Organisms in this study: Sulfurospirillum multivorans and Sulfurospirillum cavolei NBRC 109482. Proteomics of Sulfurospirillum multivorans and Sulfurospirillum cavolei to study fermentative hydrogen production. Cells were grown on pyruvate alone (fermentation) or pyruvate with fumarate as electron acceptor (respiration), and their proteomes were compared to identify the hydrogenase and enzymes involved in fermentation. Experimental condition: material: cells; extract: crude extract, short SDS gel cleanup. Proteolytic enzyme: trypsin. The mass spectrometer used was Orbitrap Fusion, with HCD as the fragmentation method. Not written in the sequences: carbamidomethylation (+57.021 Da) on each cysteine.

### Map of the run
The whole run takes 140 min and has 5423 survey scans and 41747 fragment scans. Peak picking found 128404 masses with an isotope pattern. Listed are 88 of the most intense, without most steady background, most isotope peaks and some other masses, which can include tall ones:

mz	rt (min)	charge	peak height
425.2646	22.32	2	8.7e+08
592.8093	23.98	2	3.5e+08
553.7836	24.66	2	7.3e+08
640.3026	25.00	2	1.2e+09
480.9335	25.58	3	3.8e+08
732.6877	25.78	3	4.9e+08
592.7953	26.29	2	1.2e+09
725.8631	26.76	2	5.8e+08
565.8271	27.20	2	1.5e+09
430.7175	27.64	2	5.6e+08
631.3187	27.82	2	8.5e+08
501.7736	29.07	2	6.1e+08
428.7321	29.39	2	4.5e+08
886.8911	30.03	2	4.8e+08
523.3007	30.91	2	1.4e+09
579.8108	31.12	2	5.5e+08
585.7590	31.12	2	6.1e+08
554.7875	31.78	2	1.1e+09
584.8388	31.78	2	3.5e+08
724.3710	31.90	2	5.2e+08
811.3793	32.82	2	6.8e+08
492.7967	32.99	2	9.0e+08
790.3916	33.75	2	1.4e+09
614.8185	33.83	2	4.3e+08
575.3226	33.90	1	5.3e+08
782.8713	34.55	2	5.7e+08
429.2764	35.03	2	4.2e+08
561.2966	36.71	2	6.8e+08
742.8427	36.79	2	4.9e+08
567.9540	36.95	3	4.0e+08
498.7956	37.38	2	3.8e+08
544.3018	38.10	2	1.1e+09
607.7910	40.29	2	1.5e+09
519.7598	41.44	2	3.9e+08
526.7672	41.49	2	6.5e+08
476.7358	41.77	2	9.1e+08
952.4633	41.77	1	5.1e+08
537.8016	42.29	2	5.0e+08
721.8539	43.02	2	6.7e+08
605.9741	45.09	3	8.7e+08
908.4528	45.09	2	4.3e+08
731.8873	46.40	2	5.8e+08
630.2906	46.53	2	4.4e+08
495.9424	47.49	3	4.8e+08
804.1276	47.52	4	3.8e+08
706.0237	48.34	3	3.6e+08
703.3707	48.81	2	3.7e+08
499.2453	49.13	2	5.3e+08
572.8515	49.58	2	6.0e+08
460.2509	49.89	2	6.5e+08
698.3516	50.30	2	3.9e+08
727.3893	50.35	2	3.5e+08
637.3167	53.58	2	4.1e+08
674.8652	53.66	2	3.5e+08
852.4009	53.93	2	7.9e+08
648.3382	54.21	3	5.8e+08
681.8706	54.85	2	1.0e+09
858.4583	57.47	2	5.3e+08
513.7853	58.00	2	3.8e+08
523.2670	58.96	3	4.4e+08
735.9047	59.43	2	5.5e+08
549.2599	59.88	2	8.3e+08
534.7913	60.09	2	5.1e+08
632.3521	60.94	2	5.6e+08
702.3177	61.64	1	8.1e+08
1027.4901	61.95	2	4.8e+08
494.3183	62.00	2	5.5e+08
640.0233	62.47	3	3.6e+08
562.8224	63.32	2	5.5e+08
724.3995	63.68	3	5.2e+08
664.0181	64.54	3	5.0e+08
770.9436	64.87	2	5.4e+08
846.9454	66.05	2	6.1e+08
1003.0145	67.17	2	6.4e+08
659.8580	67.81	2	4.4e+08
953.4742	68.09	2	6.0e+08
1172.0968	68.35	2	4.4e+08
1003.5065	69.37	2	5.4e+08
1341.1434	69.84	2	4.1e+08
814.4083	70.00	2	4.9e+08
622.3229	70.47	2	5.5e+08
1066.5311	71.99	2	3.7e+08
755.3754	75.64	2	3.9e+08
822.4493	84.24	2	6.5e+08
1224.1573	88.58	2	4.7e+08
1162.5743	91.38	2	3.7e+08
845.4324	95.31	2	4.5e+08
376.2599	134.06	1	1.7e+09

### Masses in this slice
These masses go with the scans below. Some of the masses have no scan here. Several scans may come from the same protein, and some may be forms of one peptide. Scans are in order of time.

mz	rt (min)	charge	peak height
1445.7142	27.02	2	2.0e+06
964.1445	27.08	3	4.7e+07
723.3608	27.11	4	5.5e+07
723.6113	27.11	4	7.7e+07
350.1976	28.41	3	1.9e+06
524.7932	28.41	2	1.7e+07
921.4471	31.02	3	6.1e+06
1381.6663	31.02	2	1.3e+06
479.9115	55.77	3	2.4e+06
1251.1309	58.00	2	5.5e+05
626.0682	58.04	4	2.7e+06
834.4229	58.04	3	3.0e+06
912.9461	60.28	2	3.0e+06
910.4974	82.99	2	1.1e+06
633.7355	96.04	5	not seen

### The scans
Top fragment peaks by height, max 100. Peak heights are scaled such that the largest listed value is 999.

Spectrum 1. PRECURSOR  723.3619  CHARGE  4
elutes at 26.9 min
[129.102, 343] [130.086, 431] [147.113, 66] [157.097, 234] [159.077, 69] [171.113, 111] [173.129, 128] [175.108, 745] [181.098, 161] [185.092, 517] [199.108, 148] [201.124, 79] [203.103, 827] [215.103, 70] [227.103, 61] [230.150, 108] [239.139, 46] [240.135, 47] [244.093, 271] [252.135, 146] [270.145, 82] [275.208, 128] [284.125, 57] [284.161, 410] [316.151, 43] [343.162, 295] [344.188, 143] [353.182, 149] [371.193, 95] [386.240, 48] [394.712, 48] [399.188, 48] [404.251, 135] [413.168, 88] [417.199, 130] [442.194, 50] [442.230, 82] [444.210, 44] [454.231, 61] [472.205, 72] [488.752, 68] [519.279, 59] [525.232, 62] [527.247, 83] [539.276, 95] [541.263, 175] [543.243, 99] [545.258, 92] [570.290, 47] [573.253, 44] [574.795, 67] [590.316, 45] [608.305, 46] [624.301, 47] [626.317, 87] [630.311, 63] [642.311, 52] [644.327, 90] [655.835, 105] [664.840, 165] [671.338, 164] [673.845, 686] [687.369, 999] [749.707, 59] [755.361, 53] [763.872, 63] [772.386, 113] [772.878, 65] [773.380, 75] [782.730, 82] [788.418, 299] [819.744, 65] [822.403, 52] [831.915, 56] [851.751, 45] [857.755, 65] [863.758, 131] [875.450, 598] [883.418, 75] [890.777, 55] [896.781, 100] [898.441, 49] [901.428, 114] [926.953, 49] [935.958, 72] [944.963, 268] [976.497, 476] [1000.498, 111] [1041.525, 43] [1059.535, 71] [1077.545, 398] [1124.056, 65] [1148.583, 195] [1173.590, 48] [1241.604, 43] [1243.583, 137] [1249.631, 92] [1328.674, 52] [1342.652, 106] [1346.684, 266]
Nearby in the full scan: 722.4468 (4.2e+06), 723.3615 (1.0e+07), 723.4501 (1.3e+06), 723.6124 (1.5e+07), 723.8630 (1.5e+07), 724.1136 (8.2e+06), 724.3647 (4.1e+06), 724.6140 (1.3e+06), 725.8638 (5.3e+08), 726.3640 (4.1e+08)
Proposed sequence: TTVDQVETKPESGATPTATTSTPADEKK
Est. probability: 99%
Ions assigned: 129.102 [y1-H2O]; 130.086 [y1-NH3]; 147.113 [y1]; 171.113 [int TP-CO]; 173.129 [int TV-CO]; 175.108 [a2]; 181.098 [int TP-H2O]; 185.092 [b2-H2O]; 199.108 [int TP]; 201.124 [int TV]; 203.103 [b2]; 215.103 [int VD]; 227.103 [int PE]; 230.150 [int TK]; 244.093 [int DQ]; 252.135 [int ATP-H2O]; 270.145 [int ATP]; 275.208 [y2]; 284.125 [int PAD]; 284.161 [b3-H2O]; 316.151 [int TVD]; 343.162 [int VDQ]; 344.188 [y6++]; 371.193 [int ATPT]; 386.240 [y3-H2O]; 394.712 [y7++]; 399.188 [b4-H2O]; 404.251 [y3]; 413.168 [int PADE]; 417.199 [b4]; 442.194 [int PESGA]; 442.230 [int VDQV]; 444.210 [int TVDQ]; 472.205 [int DQVE]; 488.752 [y9++]; 519.279 [y4]; 527.247 [b5-H2O]; 539.276 [y10++]; 541.263 [int PADEK]; 543.243 [int PESGAT]; 545.258 [b5]; 574.795 [y11++]; 590.316 [y5]; 626.317 [b6-H2O]; 630.311 [y19+++]; 644.327 [b6]; 664.840 [y13-H2O++]; 673.845 [y13++]; 687.369 [y6]; 749.707 [y22+++]; 755.361 [b7-H2O]; 763.872 [b15-H2O++]; 772.878 [b15++]; 773.380 [b15++ iso1]; 782.730 [y23+++]; 788.418 [y7]; 831.915 [y17++]; 863.758 [y25+++]; 875.450 [y8]; 896.781 [y26+++]; 898.441 [b18-H2O++]; 935.958 [y19-H2O++]; 944.963 [y19++]; 976.497 [y9]; 1000.498 [y20-NH3++]; 1059.535 [y21++]; 1077.545 [y10]; 1124.056 [y22++]; 1148.583 [y11]; 1173.590 [y23++]; 1249.631 [y12]; 1328.674 [y13-H2O]; 1346.684 [y13]

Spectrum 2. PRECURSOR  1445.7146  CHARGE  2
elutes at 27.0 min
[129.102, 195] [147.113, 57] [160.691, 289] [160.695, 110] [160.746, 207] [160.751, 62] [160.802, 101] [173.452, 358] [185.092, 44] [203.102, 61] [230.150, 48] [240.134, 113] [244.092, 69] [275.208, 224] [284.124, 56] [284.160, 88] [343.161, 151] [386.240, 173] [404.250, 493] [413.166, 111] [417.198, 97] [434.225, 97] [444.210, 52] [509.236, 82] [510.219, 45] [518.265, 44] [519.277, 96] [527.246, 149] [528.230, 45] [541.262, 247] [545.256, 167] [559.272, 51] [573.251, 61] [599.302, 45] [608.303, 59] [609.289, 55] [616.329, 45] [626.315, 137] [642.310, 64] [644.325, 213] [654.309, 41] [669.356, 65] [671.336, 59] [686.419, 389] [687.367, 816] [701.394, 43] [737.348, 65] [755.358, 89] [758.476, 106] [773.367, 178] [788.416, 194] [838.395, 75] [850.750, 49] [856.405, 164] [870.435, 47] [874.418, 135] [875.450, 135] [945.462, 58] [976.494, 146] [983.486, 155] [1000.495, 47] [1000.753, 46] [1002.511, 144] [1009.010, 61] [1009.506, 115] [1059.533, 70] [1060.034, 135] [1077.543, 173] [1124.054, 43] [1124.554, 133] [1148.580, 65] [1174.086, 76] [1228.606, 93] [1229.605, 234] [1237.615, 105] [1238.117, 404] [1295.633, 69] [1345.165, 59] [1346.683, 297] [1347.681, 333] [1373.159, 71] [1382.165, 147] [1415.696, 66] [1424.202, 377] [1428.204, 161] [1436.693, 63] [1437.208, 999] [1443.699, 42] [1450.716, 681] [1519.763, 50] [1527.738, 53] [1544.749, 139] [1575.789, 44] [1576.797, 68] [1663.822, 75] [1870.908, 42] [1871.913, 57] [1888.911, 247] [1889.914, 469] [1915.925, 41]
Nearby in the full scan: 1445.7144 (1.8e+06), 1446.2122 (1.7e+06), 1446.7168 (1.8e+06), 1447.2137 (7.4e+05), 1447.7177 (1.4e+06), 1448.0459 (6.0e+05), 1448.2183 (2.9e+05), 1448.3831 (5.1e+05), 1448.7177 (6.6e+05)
The same neutral mass as scan 1, at another charge and at about the same time. Shared peaks include scan 1's y7, y8, y9, y10, y11, y13, y21++ and y22++.
Proposed sequence: TTVDQVETKPESGATPTATTSTPADEKK
Est. probability: 99%
Ions assigned: 129.102 [y1-H2O]; 147.113 [y1]; 185.092 [b2-H2O]; 203.102 [b2]; 230.150 [int TK]; 244.092 [int DQ]; 275.208 [y2]; 284.124 [int PAD]; 284.160 [b3-H2O]; 343.161 [int VDQ]; 386.240 [y3-H2O]; 404.250 [y3]; 413.166 [int PADE]; 417.198 [b4]; 444.210 [int TVDQ]; 519.277 [y4]; 527.246 [b5-H2O]; 528.230 [b5-NH3]; 541.262 [int PADEK]; 545.256 [b5]; 559.272 [int PTATTS]; 616.329 [a6]; 626.315 [b6-H2O]; 644.325 [b6]; 669.356 [y6-H2O]; 687.367 [y6]; 755.358 [b7-H2O]; 773.367 [b7]; 788.416 [y7]; 856.405 [b8-H2O]; 874.418 [b8]; 875.450 [y8]; 976.494 [y9]; 1000.495 [y20-NH3++]; 1002.511 [b9]; 1009.010 [y20++]; 1009.506 [y20++ iso1]; 1059.533 [y21++]; 1060.034 [y21++ iso1]; 1077.543 [y10]; 1124.054 [y22++]; 1148.580 [y11]; 1228.606 [b11]; 1237.615 [y24++]; 1346.683 [y13]; 1347.681 [y13 iso1]; 1415.696 [a14]; 1437.208 [parent-NH3++]; 1443.699 [b14]; 1544.749 [b15]; 1575.789 [y16]; 1576.797 [y16 iso1]; 1870.908 [y19-H2O]; 1871.913 [y19-H2O iso1]; 1888.911 [y19]; 1889.914 [y19 iso1]

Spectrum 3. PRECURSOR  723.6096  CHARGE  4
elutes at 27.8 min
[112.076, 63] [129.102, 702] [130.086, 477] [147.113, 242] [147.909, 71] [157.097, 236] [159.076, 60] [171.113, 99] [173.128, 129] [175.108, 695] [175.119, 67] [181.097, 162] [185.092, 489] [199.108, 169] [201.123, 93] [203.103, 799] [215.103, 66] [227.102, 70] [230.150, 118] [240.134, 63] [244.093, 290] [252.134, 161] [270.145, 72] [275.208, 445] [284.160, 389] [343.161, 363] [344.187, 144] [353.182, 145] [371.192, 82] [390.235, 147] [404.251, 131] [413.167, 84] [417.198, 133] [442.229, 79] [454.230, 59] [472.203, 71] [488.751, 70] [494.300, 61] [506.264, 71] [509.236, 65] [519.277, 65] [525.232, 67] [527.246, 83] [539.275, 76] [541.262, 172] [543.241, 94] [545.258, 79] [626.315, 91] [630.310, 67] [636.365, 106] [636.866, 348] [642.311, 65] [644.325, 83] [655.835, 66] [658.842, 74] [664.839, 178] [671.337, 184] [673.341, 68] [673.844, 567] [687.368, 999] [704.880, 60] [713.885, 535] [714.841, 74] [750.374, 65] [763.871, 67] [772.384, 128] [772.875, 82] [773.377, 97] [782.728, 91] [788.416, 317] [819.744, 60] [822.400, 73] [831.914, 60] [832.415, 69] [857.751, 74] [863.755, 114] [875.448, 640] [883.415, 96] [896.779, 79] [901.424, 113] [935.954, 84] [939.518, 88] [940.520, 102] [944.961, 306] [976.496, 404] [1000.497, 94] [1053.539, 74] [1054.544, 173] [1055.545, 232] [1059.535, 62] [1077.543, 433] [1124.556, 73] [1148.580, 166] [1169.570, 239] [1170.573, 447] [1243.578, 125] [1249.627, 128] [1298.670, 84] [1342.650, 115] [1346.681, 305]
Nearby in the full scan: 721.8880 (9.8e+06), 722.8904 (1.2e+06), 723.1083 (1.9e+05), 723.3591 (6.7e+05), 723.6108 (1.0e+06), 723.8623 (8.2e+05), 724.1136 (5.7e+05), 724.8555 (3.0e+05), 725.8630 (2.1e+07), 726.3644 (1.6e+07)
Proposed sequence: TTVDQVETKPESGATPTATTSTPADEKK with an M+1 precursor
Est. probability: 99%
Ions assigned: 129.102 [y1-H2O]; 130.086 [y1-NH3]; 147.113 [y1]; 171.113 [int TP-CO]; 173.128 [int TV-CO]; 175.108 [a2]; 181.097 [int TP-H2O]; 185.092 [b2-H2O]; 199.108 [int TP]; 201.123 [int TV]; 203.103 [b2]; 215.103 [int VD]; 227.102 [int PE]; 230.150 [int TK]; 244.093 [int DQ]; 252.134 [int ATP-H2O]; 270.145 [int ATP]; 275.208 [y2]; 284.160 [b3-H2O]; 343.161 [int VDQ]; 344.187 [y6++]; 371.192 [int ATPT]; 404.251 [y3]; 413.167 [int PADE]; 417.198 [b4]; 442.229 [int VDQV]; 472.203 [int DQVE]; 488.751 [y9++]; 519.277 [y4]; 527.246 [b5-H2O]; 539.275 [y10++]; 541.262 [int PADEK]; 543.241 [int PESGAT]; 545.258 [b5]; 626.315 [b6-H2O]; 630.310 [y19+++]; 644.325 [b6]; 664.839 [y13-H2O++]; 673.844 [y13++]; 687.368 [y6]; 763.871 [b15-H2O++]; 772.875 [b15++]; 773.377 [b15++ iso1]; 782.728 [y23+++]; 788.416 [y7]; 831.914 [y17++]; 832.415 [y17++ iso1]; 863.755 [y25+++]; 875.448 [y8]; 896.779 [y26+++]; 935.954 [y19-H2O++]; 944.961 [y19++]; 976.496 [y9]; 1000.497 [y20-NH3++]; 1059.535 [y21++]; 1077.543 [y10]; 1148.580 [y11]; 1249.627 [y12]; 1346.681 [y13]

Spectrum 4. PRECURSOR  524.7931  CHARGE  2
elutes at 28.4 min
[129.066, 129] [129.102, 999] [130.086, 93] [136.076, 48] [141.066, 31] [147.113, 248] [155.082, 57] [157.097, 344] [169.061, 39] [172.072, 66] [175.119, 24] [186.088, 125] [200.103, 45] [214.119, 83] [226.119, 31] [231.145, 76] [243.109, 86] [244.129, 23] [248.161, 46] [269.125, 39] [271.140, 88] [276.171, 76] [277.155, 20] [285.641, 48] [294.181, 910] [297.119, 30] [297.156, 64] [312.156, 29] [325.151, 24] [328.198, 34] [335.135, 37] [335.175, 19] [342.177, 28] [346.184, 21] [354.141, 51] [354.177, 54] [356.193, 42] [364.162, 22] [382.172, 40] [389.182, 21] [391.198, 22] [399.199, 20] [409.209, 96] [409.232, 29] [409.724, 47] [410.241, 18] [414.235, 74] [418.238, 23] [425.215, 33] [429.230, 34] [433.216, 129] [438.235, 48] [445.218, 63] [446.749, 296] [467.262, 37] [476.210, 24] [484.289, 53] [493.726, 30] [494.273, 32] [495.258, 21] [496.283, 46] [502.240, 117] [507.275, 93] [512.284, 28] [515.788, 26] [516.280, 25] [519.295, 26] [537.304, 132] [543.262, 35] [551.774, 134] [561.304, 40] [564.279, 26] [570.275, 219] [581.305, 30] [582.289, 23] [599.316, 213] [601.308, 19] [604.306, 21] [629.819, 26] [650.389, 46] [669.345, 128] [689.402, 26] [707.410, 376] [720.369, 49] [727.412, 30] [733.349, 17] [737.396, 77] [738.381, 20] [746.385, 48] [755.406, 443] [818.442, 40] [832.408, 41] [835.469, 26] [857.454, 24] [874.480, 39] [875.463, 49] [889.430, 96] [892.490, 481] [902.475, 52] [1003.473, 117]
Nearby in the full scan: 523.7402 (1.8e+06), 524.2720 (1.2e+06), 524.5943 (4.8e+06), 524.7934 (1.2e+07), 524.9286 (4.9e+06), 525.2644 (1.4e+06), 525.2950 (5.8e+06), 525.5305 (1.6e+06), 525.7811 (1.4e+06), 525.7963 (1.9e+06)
Proposed sequence: GVGQGIKDFK
Est. probability: 99%
Ions assigned: 129.102 [a2]; 130.086 [y1-NH3]; 147.113 [y1]; 157.097 [b2]; 186.088 [int GQ]; 214.119 [b3]; 243.109 [int GQG]; 244.129 [int KD]; 276.171 [y2-H2O]; 277.155 [y2-NH3]; 294.181 [y2]; 325.151 [b4-NH3]; 342.177 [b4]; 356.193 [int GQGI]; 382.172 [b5-NH3]; 391.198 [y3-H2O]; 399.199 [b5]; 409.209 [y3]; 409.232 [y7-H2O++]; 409.724 [y7-NH3++]; 414.235 [int GIKD]; 418.238 [y7++]; 438.235 [y8-NH3++]; 446.749 [y8++]; 484.289 [a6]; 494.273 [b6-H2O]; 495.258 [b6-NH3]; 496.283 [y9++]; 512.284 [b6]; 515.788 [parent-H2O++]; 516.280 [parent-NH3++]; 519.295 [y4-H2O]; 537.304 [y4]; 650.389 [y5]; 689.402 [y6-H2O]; 707.410 [y6]; 727.412 [a8]; 737.396 [b8-H2O]; 738.381 [b8-NH3]; 755.406 [b8]; 818.442 [y7-NH3]; 835.469 [y7]; 874.480 [y8-H2O]; 875.463 [y8-NH3]; 892.490 [y8]; 902.475 [b9]

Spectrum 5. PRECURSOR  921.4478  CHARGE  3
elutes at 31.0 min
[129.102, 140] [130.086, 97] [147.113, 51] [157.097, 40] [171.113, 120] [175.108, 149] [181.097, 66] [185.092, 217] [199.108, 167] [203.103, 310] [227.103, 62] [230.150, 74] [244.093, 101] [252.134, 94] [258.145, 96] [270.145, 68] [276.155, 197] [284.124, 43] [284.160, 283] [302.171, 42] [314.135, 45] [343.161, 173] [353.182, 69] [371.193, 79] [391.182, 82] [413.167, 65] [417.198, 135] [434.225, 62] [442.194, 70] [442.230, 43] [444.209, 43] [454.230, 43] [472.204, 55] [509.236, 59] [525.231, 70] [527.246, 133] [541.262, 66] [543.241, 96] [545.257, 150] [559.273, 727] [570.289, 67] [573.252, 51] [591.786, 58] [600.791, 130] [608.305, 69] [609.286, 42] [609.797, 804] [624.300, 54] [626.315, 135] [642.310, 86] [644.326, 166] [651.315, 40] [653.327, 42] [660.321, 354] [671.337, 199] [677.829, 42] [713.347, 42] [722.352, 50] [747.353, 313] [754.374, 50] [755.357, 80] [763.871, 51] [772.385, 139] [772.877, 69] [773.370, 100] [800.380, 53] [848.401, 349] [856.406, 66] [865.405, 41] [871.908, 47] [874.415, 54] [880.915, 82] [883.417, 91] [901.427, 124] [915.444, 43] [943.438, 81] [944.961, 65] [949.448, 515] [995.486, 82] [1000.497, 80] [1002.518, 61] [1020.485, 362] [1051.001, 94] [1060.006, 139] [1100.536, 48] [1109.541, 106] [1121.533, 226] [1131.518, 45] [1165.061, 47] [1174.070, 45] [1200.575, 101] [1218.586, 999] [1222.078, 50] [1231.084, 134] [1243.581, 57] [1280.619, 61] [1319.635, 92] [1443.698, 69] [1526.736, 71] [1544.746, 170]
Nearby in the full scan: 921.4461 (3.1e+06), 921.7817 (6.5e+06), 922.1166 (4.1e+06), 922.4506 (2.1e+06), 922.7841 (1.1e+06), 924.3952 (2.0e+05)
Compared with scan 2, the neutral mass is about 128.09 Da lighter. Shared peaks include that scan's b5, b6, b7, b8, b9, b14, b15 and y1. Moved by the same mass: scan 2's y3 to 276.155 (y2 here), y4 to 391.182 (y3 here), y6 to 559.273 (y5 here), y7 to 660.321 (y6 here), y8 to 747.353 (y7 here).
Proposed sequence: TTVDQVETKPESGATPTATTSTPADEK
Est. probability: 99%
Ions assigned: 129.102 [y1-H2O]; 130.086 [y1-NH3]; 147.113 [y1]; 171.113 [int TP-CO]; 175.108 [a2]; 181.097 [int TP-H2O]; 185.092 [b2-H2O]; 199.108 [int TP]; 203.103 [b2]; 227.103 [int PE]; 230.150 [int TK]; 244.093 [int DQ]; 252.134 [int ATP-H2O]; 258.145 [y2-H2O]; 270.145 [int ATP]; 276.155 [y2]; 284.124 [int PAD]; 284.160 [b3-H2O]; 302.171 [b3]; 314.135 [int PES]; 343.161 [int VDQ]; 371.193 [int ATPT]; 391.182 [y3]; 413.167 [int PADE]; 417.198 [b4]; 442.194 [int PESGA]; 442.230 [int VDQV]; 444.209 [y4-H2O]; 472.204 [int DQVE]; 527.246 [b5-H2O]; 541.262 [y5-H2O]; 543.241 [int PESGAT]; 545.257 [b5]; 559.273 [y5]; 600.791 [y12-H2O++]; 609.797 [y12++]; 626.315 [b6-H2O]; 642.310 [y6-H2O]; 644.326 [b6]; 651.315 [y13-H2O++]; 660.321 [y6]; 677.829 [b13-H2O++]; 713.347 [b14-H2O++]; 722.352 [b14++]; 747.353 [y7]; 755.357 [b7-H2O]; 763.871 [b15-H2O++]; 772.877 [b15++]; 773.370 [b7]; 848.401 [y8]; 856.406 [b8-H2O]; 871.908 [y18-H2O++]; 874.415 [b8]; 880.915 [y18++]; 915.444 [parent-H2O+++]; 944.961 [y19++]; 949.448 [y9]; 995.486 [y20++]; 1002.518 [b9]; 1020.485 [y10]; 1051.001 [y21-H2O++]; 1060.006 [y21++]; 1100.536 [y22-H2O++]; 1109.541 [y22++]; 1121.533 [y11]; 1165.061 [y23-NH3++]; 1200.575 [y12-H2O]; 1218.586 [y12]; 1222.078 [y24-H2O++]; 1231.084 [y24++]; 1280.619 [y25++]; 1319.635 [y13]; 1443.698 [b14]; 1526.736 [b15-H2O]; 1544.746 [b15]

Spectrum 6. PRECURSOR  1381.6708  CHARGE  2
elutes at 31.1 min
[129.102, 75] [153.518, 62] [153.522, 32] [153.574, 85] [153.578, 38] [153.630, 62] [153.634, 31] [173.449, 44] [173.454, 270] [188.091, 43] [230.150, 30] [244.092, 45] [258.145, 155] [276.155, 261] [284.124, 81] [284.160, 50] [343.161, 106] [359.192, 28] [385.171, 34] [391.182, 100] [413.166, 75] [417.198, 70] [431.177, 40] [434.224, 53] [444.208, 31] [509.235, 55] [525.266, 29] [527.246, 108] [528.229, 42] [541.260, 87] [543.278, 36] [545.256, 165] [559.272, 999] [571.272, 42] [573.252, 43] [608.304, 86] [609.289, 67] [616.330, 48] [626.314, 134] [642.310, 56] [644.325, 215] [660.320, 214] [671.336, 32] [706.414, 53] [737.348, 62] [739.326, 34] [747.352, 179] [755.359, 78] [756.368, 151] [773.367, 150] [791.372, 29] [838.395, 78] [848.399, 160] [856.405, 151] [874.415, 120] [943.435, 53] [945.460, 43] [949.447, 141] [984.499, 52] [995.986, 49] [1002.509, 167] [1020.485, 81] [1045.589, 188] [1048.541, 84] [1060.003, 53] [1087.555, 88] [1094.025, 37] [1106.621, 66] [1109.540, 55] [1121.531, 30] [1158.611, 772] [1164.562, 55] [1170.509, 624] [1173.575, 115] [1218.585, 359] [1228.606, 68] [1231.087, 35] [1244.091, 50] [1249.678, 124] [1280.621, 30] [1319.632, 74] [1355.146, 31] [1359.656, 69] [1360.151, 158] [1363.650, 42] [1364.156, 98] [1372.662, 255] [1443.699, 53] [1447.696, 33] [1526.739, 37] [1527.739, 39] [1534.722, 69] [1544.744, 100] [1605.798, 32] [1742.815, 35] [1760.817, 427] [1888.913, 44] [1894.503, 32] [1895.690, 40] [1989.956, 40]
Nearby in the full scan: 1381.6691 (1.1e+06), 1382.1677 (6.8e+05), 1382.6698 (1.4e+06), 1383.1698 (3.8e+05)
Same neutral mass as scan 5, at another charge and at about the same time. The peaks in common include that scan's y10, y11, y12, y13, y21++, y22++, y24++ and y25++.
Proposed sequence: TTVDQVETKPESGATPTATTSTPADEK
Est. probability: 99%
Ions assigned: 129.102 [y1-H2O]; 230.150 [int TK]; 244.092 [int DQ]; 258.145 [y2-H2O]; 276.155 [y2]; 284.124 [int PAD]; 284.160 [b3-H2O]; 343.161 [int VDQ]; 359.192 [int ETK]; 385.171 [int TPAD]; 391.182 [y3]; 413.166 [int PADE]; 417.198 [b4]; 444.208 [y4-H2O]; 527.246 [b5-H2O]; 528.229 [b5-NH3]; 541.260 [y5-H2O]; 545.256 [b5]; 559.272 [y5]; 616.330 [a6]; 626.314 [b6-H2O]; 642.310 [y6-H2O]; 644.325 [b6]; 660.320 [y6]; 747.352 [y7]; 755.359 [b7-H2O]; 773.367 [b7]; 848.399 [y8]; 856.405 [b8-H2O]; 874.415 [b8]; 949.447 [y9]; 984.499 [b9-H2O]; 1002.509 [b9]; 1020.485 [y10]; 1060.003 [y21++]; 1094.025 [b22-NH3++]; 1109.540 [y22++]; 1121.531 [y11]; 1164.562 [y23-H2O++]; 1173.575 [y23++]; 1218.585 [y12]; 1228.606 [b11]; 1231.087 [y24++]; 1244.091 [b25++]; 1280.621 [y25++]; 1319.632 [y13]; 1372.662 [b13]; 1443.699 [b14]; 1447.696 [y15]; 1526.739 [b15-H2O]; 1527.739 [b15-H2O iso1]; 1534.722 [y16]; 1544.744 [b15]; 1760.817 [y18]; 1888.913 [y19]; 1989.956 [y20]

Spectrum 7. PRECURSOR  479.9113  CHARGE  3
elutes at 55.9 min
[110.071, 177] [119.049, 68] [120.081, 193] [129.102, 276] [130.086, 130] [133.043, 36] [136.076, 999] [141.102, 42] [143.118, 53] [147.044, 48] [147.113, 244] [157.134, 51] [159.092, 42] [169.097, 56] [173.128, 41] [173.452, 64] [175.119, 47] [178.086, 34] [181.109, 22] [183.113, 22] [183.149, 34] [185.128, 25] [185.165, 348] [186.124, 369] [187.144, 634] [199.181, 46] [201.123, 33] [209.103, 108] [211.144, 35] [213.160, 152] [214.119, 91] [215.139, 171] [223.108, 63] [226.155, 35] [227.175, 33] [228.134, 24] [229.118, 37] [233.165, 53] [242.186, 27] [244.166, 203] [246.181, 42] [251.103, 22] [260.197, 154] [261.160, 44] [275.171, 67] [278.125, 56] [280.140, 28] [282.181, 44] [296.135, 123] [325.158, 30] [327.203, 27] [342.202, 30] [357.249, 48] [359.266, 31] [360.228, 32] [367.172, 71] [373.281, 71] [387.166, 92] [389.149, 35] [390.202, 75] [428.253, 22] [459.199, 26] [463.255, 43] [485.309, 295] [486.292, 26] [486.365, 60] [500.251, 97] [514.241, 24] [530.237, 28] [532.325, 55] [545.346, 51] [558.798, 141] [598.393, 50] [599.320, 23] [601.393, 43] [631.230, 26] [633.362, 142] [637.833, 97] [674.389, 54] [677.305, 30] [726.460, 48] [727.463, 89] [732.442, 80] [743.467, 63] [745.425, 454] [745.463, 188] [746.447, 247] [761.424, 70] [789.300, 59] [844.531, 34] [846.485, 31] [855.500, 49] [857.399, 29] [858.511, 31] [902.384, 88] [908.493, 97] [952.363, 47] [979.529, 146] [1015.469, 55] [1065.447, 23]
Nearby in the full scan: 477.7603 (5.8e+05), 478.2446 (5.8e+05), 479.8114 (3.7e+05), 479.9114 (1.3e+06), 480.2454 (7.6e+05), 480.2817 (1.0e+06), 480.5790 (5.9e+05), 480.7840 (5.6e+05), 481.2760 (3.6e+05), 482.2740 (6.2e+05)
Proposed sequence: YSAHAFCDLLLK
Est. probability: 99%
Ions assigned: 110.071 [H immonium]; 120.081 [F immonium]; 129.102 [y1-H2O]; 130.086 [y1-NH3]; 133.043 [C(cam) immonium]; 136.076 [Y immonium]; 147.113 [y1]; 187.144 [y3++]; 223.108 [a2]; 242.186 [y2-H2O]; 251.103 [b2]; 260.197 [y2]; 278.125 [int SAH-H2O]; 280.140 [int AHA]; 296.135 [int SAH]; 342.202 [int DLL]; 367.172 [int SAHA]; 373.281 [y3]; 389.149 [int CDL]; 459.199 [b4]; 486.365 [y4]; 530.237 [b5]; 558.798 [y9++]; 601.393 [y5]; 637.833 [y11++]; 677.305 [b6]; 761.424 [y6]; 908.493 [y7]; 952.363 [b8]; 979.529 [y8]; 1065.447 [b9]
Another precursor seems to contribute: IVFIPIAGK/2 at m/z 479.31, with 213.160 [b2]; 275.171 [y3]; 360.228 [b3]; 485.309 [y5]; 598.393 [y6]; 745.463 [y7]; 844.531 [y8]

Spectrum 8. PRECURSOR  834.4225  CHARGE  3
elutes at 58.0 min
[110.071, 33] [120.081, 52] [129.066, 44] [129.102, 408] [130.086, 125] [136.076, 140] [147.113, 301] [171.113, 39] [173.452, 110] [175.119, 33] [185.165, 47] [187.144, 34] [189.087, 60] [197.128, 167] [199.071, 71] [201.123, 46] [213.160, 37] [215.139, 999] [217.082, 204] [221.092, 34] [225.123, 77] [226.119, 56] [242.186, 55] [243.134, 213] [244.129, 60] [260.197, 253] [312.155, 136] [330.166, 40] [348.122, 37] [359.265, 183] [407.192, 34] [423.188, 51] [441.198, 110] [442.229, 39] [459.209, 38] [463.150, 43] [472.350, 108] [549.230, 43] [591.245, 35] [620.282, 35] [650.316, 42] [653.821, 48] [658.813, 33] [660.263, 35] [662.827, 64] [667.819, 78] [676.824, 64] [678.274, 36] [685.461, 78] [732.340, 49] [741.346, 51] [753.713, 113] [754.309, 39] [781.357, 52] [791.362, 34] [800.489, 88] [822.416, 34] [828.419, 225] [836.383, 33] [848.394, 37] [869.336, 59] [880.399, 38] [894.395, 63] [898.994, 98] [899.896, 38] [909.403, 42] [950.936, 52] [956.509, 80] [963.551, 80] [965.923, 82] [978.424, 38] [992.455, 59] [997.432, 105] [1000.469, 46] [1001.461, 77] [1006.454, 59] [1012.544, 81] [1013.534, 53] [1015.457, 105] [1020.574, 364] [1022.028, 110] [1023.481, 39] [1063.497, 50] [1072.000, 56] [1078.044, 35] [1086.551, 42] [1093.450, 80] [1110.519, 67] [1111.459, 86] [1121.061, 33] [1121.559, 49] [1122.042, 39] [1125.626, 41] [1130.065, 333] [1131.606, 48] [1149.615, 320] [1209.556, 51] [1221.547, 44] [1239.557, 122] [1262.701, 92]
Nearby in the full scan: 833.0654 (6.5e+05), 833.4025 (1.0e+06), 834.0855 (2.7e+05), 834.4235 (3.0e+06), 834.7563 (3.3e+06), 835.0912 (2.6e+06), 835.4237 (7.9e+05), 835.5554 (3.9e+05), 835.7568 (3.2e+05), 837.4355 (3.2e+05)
Proposed sequence: EISEMDKYDKIEGYDNVIVIK
Est. probability: 99%
Ions assigned: 129.102 [y1-H2O]; 130.086 [y1-NH3]; 136.076 [Y immonium]; 147.113 [y1]; 185.165 [int VI-CO]; 189.087 [int SE-CO]; 199.071 [int SE-H2O]; 201.123 [int IS]; 213.160 [int VI]; 215.139 [a2]; 217.082 [int SE]; 221.092 [int GY]; 225.123 [b2-H2O]; 242.186 [y2-H2O]; 243.134 [b2]; 244.129 [int DK]; 260.197 [y2]; 312.155 [b3-H2O]; 330.166 [b3]; 348.122 [int SEM]; 359.265 [y3]; 407.192 [int DKY]; 441.198 [b4-H2O]; 442.229 [int DNVI]; 459.209 [b4]; 463.150 [int SEMD]; 472.350 [y4]; 620.282 [b10++]; 667.819 [b11-H2O++]; 676.824 [b11++]; 685.461 [y6]; 732.340 [b12-H2O++]; 741.346 [b12++]; 753.713 [y19+++]; 800.489 [y7]; 828.419 [parent-H2O+++]; 898.994 [y15++]; 899.896 [b15-H2O++]; 956.509 [y16++]; 963.551 [y8]; 965.923 [b16++]; 978.424 [b8-H2O]; 1006.454 [b17-H2O++]; 1015.457 [b17++]; 1020.574 [y9]; 1022.028 [y17++]; 1072.000 [b18++]; 1078.044 [y18-NH3++]; 1086.551 [y18++]; 1093.450 [b9-H2O]; 1111.459 [b9]; 1121.061 [y19-H2O++]; 1121.559 [y19-NH3++]; 1130.065 [y19++]; 1131.606 [y10-H2O]; 1149.615 [y10]; 1221.547 [b10-H2O]; 1239.557 [b10]; 1262.701 [y11]

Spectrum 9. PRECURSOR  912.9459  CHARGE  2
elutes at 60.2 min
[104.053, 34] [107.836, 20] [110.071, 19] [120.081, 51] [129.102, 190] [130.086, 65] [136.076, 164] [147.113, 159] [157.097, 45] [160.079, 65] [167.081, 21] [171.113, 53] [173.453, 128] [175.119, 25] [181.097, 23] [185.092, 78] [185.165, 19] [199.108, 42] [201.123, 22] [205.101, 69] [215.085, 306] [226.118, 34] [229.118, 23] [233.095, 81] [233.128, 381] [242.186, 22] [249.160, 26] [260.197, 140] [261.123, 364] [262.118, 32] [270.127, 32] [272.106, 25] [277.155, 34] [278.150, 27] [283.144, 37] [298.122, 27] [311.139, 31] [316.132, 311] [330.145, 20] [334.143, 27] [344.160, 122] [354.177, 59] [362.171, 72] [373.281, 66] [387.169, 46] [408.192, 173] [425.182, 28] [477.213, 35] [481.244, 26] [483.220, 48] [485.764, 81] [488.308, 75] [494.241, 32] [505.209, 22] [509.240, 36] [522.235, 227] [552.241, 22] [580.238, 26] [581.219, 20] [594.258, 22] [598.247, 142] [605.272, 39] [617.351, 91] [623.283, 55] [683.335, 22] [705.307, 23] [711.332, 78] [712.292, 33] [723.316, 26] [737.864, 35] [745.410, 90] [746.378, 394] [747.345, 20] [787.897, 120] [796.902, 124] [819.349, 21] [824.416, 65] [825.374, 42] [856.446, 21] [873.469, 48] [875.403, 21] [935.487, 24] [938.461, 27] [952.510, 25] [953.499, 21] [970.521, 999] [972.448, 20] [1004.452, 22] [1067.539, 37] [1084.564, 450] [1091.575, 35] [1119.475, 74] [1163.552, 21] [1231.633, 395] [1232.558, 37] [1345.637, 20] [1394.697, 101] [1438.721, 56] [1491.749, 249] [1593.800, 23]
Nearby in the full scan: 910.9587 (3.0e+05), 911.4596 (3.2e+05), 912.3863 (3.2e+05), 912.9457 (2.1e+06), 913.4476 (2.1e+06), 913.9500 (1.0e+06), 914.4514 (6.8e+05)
Proposed sequence: MTTPYFNPQQEDILK
Est. probability: 99%
Ions assigned: 104.053 [M immonium]; 120.081 [F immonium]; 129.102 [y1-H2O]; 130.086 [y1-NH3]; 136.076 [Y immonium]; 147.113 [y1]; 171.113 [int TP-CO]; 181.097 [int TP-H2O]; 199.108 [int TP]; 201.123 [int DI-CO]; 205.101 [a2]; 215.085 [b2-H2O]; 226.118 [int PQ]; 229.118 [int DI]; 233.095 [b2]; 233.128 [int PY-CO]; 242.186 [y2-H2O]; 260.197 [y2]; 261.123 [int PY]; 262.118 [int FN]; 283.144 [int YF-CO]; 311.139 [int YF]; 316.132 [b3-H2O]; 334.143 [b3]; 344.160 [int TPY-H2O]; 354.177 [int PQQ]; 362.171 [int TPY]; 373.281 [y3]; 408.192 [int PYF]; 425.182 [int YFN]; 483.220 [int PQQE]; 485.764 [y8++]; 488.308 [y4]; 509.240 [int TPYF]; 522.235 [int PYFN]; 594.258 [b5]; 598.247 [int PQQED]; 617.351 [y5]; 711.332 [int PQQEDI]; 723.316 [b6-H2O]; 737.864 [y12-NH3++]; 745.410 [y6]; 746.378 [y12++]; 747.345 [int PYFNPQ]; 787.897 [y13-H2O++]; 796.902 [y13++]; 856.446 [y7-NH3]; 873.469 [y7]; 952.510 [y8-H2O]; 953.499 [y8-NH3]; 970.521 [y8]; 1067.539 [y9-NH3]; 1084.564 [y9]; 1231.633 [y10]; 1394.697 [y11]; 1491.749 [y12]

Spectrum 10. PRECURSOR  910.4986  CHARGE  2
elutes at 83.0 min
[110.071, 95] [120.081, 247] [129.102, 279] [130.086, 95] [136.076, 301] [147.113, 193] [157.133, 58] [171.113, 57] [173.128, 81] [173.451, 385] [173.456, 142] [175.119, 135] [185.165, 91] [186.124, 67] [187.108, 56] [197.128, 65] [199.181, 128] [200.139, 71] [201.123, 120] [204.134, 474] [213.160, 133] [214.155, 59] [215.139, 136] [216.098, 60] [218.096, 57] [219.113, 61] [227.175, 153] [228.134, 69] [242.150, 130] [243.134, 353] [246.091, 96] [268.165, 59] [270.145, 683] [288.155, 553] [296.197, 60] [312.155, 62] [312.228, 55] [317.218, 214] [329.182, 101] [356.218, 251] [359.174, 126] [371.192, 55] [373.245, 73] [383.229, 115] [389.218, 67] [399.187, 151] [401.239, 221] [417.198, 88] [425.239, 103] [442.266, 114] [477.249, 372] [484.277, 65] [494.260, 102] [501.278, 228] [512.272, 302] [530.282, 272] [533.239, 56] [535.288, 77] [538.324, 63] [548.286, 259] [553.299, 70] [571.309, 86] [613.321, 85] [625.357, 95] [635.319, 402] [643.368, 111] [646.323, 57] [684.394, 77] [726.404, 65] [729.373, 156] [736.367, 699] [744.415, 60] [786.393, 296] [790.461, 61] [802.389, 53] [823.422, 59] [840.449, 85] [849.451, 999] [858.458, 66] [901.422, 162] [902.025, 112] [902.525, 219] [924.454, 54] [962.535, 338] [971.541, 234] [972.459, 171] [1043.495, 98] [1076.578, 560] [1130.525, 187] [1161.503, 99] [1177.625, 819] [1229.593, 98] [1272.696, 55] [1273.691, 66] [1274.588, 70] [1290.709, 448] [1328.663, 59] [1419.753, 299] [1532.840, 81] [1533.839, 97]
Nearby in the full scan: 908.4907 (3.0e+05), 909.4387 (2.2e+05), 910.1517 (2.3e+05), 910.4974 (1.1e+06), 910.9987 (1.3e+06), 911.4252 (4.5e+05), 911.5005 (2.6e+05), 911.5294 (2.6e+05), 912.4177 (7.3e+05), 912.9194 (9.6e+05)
Proposed sequence: SSILELTNIITSACIGK
Est. probability: 99%
Ions assigned: 129.102 [y1-H2O]; 130.086 [y1-NH3]; 147.113 [y1]; 171.113 [int IG]; 173.128 [int SI-CO]; 186.124 [y2-H2O]; 187.108 [y2-NH3]; 197.128 [int LT-H2O]; 199.181 [int IL-CO]; 200.139 [int NI-CO]; 201.123 [int SI]; 204.134 [y2]; 215.139 [int LT]; 216.098 [int TN]; 227.175 [int IL]; 228.134 [int NI]; 243.134 [int LE]; 270.145 [b3-H2O]; 288.155 [b3]; 317.218 [y3]; 329.182 [int LTN]; 356.218 [int ILE]; 373.245 [a4]; 383.229 [b4-H2O]; 401.239 [b4]; 442.266 [int LTNI]; 477.249 [y4]; 512.272 [b5-H2O]; 530.282 [b5]; 548.286 [y5]; 625.357 [b6-H2O]; 635.319 [y6]; 643.368 [b6]; 726.404 [b7-H2O]; 736.367 [y7]; 744.415 [b7]; 840.449 [b8-H2O]; 849.451 [y8]; 858.458 [b8]; 962.535 [y9]; 971.541 [b9]; 1076.578 [y10]; 1177.625 [y11]; 1272.696 [b12]; 1273.691 [y12-NH3]; 1290.709 [y12]; 1419.753 [y13]; 1532.840 [y14]; 1533.839 [y14 iso1]

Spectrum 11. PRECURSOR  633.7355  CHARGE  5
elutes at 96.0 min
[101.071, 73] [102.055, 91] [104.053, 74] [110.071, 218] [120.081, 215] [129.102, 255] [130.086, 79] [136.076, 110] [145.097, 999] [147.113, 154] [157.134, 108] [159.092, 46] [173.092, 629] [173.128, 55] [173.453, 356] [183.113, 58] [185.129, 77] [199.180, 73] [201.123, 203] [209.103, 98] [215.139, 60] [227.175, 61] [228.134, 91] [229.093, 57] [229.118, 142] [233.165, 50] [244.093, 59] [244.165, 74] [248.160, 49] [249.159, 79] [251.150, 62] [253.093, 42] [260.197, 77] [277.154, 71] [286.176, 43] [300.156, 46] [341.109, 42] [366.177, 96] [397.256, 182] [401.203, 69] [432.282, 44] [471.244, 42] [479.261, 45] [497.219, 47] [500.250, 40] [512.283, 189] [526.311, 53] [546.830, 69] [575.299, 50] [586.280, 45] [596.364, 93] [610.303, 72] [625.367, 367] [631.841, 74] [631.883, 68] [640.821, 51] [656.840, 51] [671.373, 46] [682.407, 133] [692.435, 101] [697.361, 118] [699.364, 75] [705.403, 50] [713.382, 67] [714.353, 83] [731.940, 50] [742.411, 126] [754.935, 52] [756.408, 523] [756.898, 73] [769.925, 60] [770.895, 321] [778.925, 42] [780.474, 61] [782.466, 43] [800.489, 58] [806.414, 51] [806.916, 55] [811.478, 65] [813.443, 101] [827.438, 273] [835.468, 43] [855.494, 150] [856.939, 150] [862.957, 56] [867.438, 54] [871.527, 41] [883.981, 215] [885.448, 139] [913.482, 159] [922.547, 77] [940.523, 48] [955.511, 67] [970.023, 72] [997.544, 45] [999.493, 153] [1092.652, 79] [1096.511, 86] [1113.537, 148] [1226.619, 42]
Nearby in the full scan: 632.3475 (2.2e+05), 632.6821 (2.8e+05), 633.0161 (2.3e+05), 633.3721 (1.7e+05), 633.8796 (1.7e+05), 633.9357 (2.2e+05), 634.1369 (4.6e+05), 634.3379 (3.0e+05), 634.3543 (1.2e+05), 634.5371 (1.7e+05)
Proposed sequence: TALDIEKENILGHMFILLNNEMLDHLK
Est. probability: 99%
Ions assigned: 102.055 [E immonium]; 104.053 [M immonium]; 110.071 [H immonium]; 120.081 [F immonium]; 129.102 [y1-H2O]; 130.086 [y1-NH3]; 145.097 [a2]; 147.113 [y1]; 157.134 [int AL-CO]; 173.092 [b2]; 185.129 [int AL]; 199.180 [int IL-CO]; 201.123 [int LD-CO]; 227.175 [int IL]; 228.134 [int NI]; 229.093 [int NN]; 229.118 [int LD]; 244.093 [int EN]; 251.150 [int HL]; 253.093 [int DH]; 260.197 [y2]; 286.176 [b3]; 300.156 [int ALD]; 366.177 [int LDH]; 397.256 [y3]; 401.203 [b4]; 471.244 [int LDIE]; 479.261 [int LDHL]; 497.219 [int MLDH]; 500.250 [y8++]; 512.283 [y4]; 625.367 [y5]; 756.408 [y6]; 856.939 [b15++]; 867.438 [y7-H2O]; 885.448 [y7]; 913.482 [b16++]; 970.023 [b17++]; 999.493 [y8]; 1096.511 [y9-NH3]; 1113.537 [y9]; 1226.619 [y10]

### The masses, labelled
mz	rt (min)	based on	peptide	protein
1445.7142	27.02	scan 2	TTVDQVETKPESGATPTATTSTPADEKK	tatA
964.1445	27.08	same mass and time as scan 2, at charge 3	TTVDQVETKPESGATPTATTSTPADEKK	tatA
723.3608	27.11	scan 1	TTVDQVETKPESGATPTATTSTPADEKK	tatA
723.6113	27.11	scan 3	TTVDQVETKPESGATPTATTSTPADEKK with an M+1 precursor	tatA
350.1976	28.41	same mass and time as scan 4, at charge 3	GVGQGIKDFK	tatA
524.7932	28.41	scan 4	GVGQGIKDFK	tatA
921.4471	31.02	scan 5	TTVDQVETKPESGATPTATTSTPADEK	tatA
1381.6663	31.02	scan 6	TTVDQVETKPESGATPTATTSTPADEK	tatA
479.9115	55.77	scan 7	YSAHAFCDLLLK	cheC
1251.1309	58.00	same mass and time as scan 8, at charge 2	EISEMDKYDKIEGYDNVIVIK	cheC
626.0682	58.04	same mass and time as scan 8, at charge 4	EISEMDKYDKIEGYDNVIVIK	cheC
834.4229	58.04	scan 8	EISEMDKYDKIEGYDNVIVIK	cheC
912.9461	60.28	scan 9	MTTPYFNPQQEDILK	cheC
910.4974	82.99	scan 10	SSILELTNIITSACIGK	cheC
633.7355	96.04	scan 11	TALDIEKENILGHMFILLNNEMLDHLK	cheC

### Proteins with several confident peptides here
- Scans 1, 2, 3, 4, 5 and 6: 3 peptides of Sec-independent protein translocase protein TatA (tatA, A0AA86DXB0). These scans cover residues 31-40 and 51-78 of its 80 residues.
- Scans 7, 8, 9, 10 and 11: 5 peptides of CheY-P phosphatase CheC (cheC, A0AA86AQD6). These scans cover residues 1-15, 88-99, 110-126 and 146-193 of its 199 residues.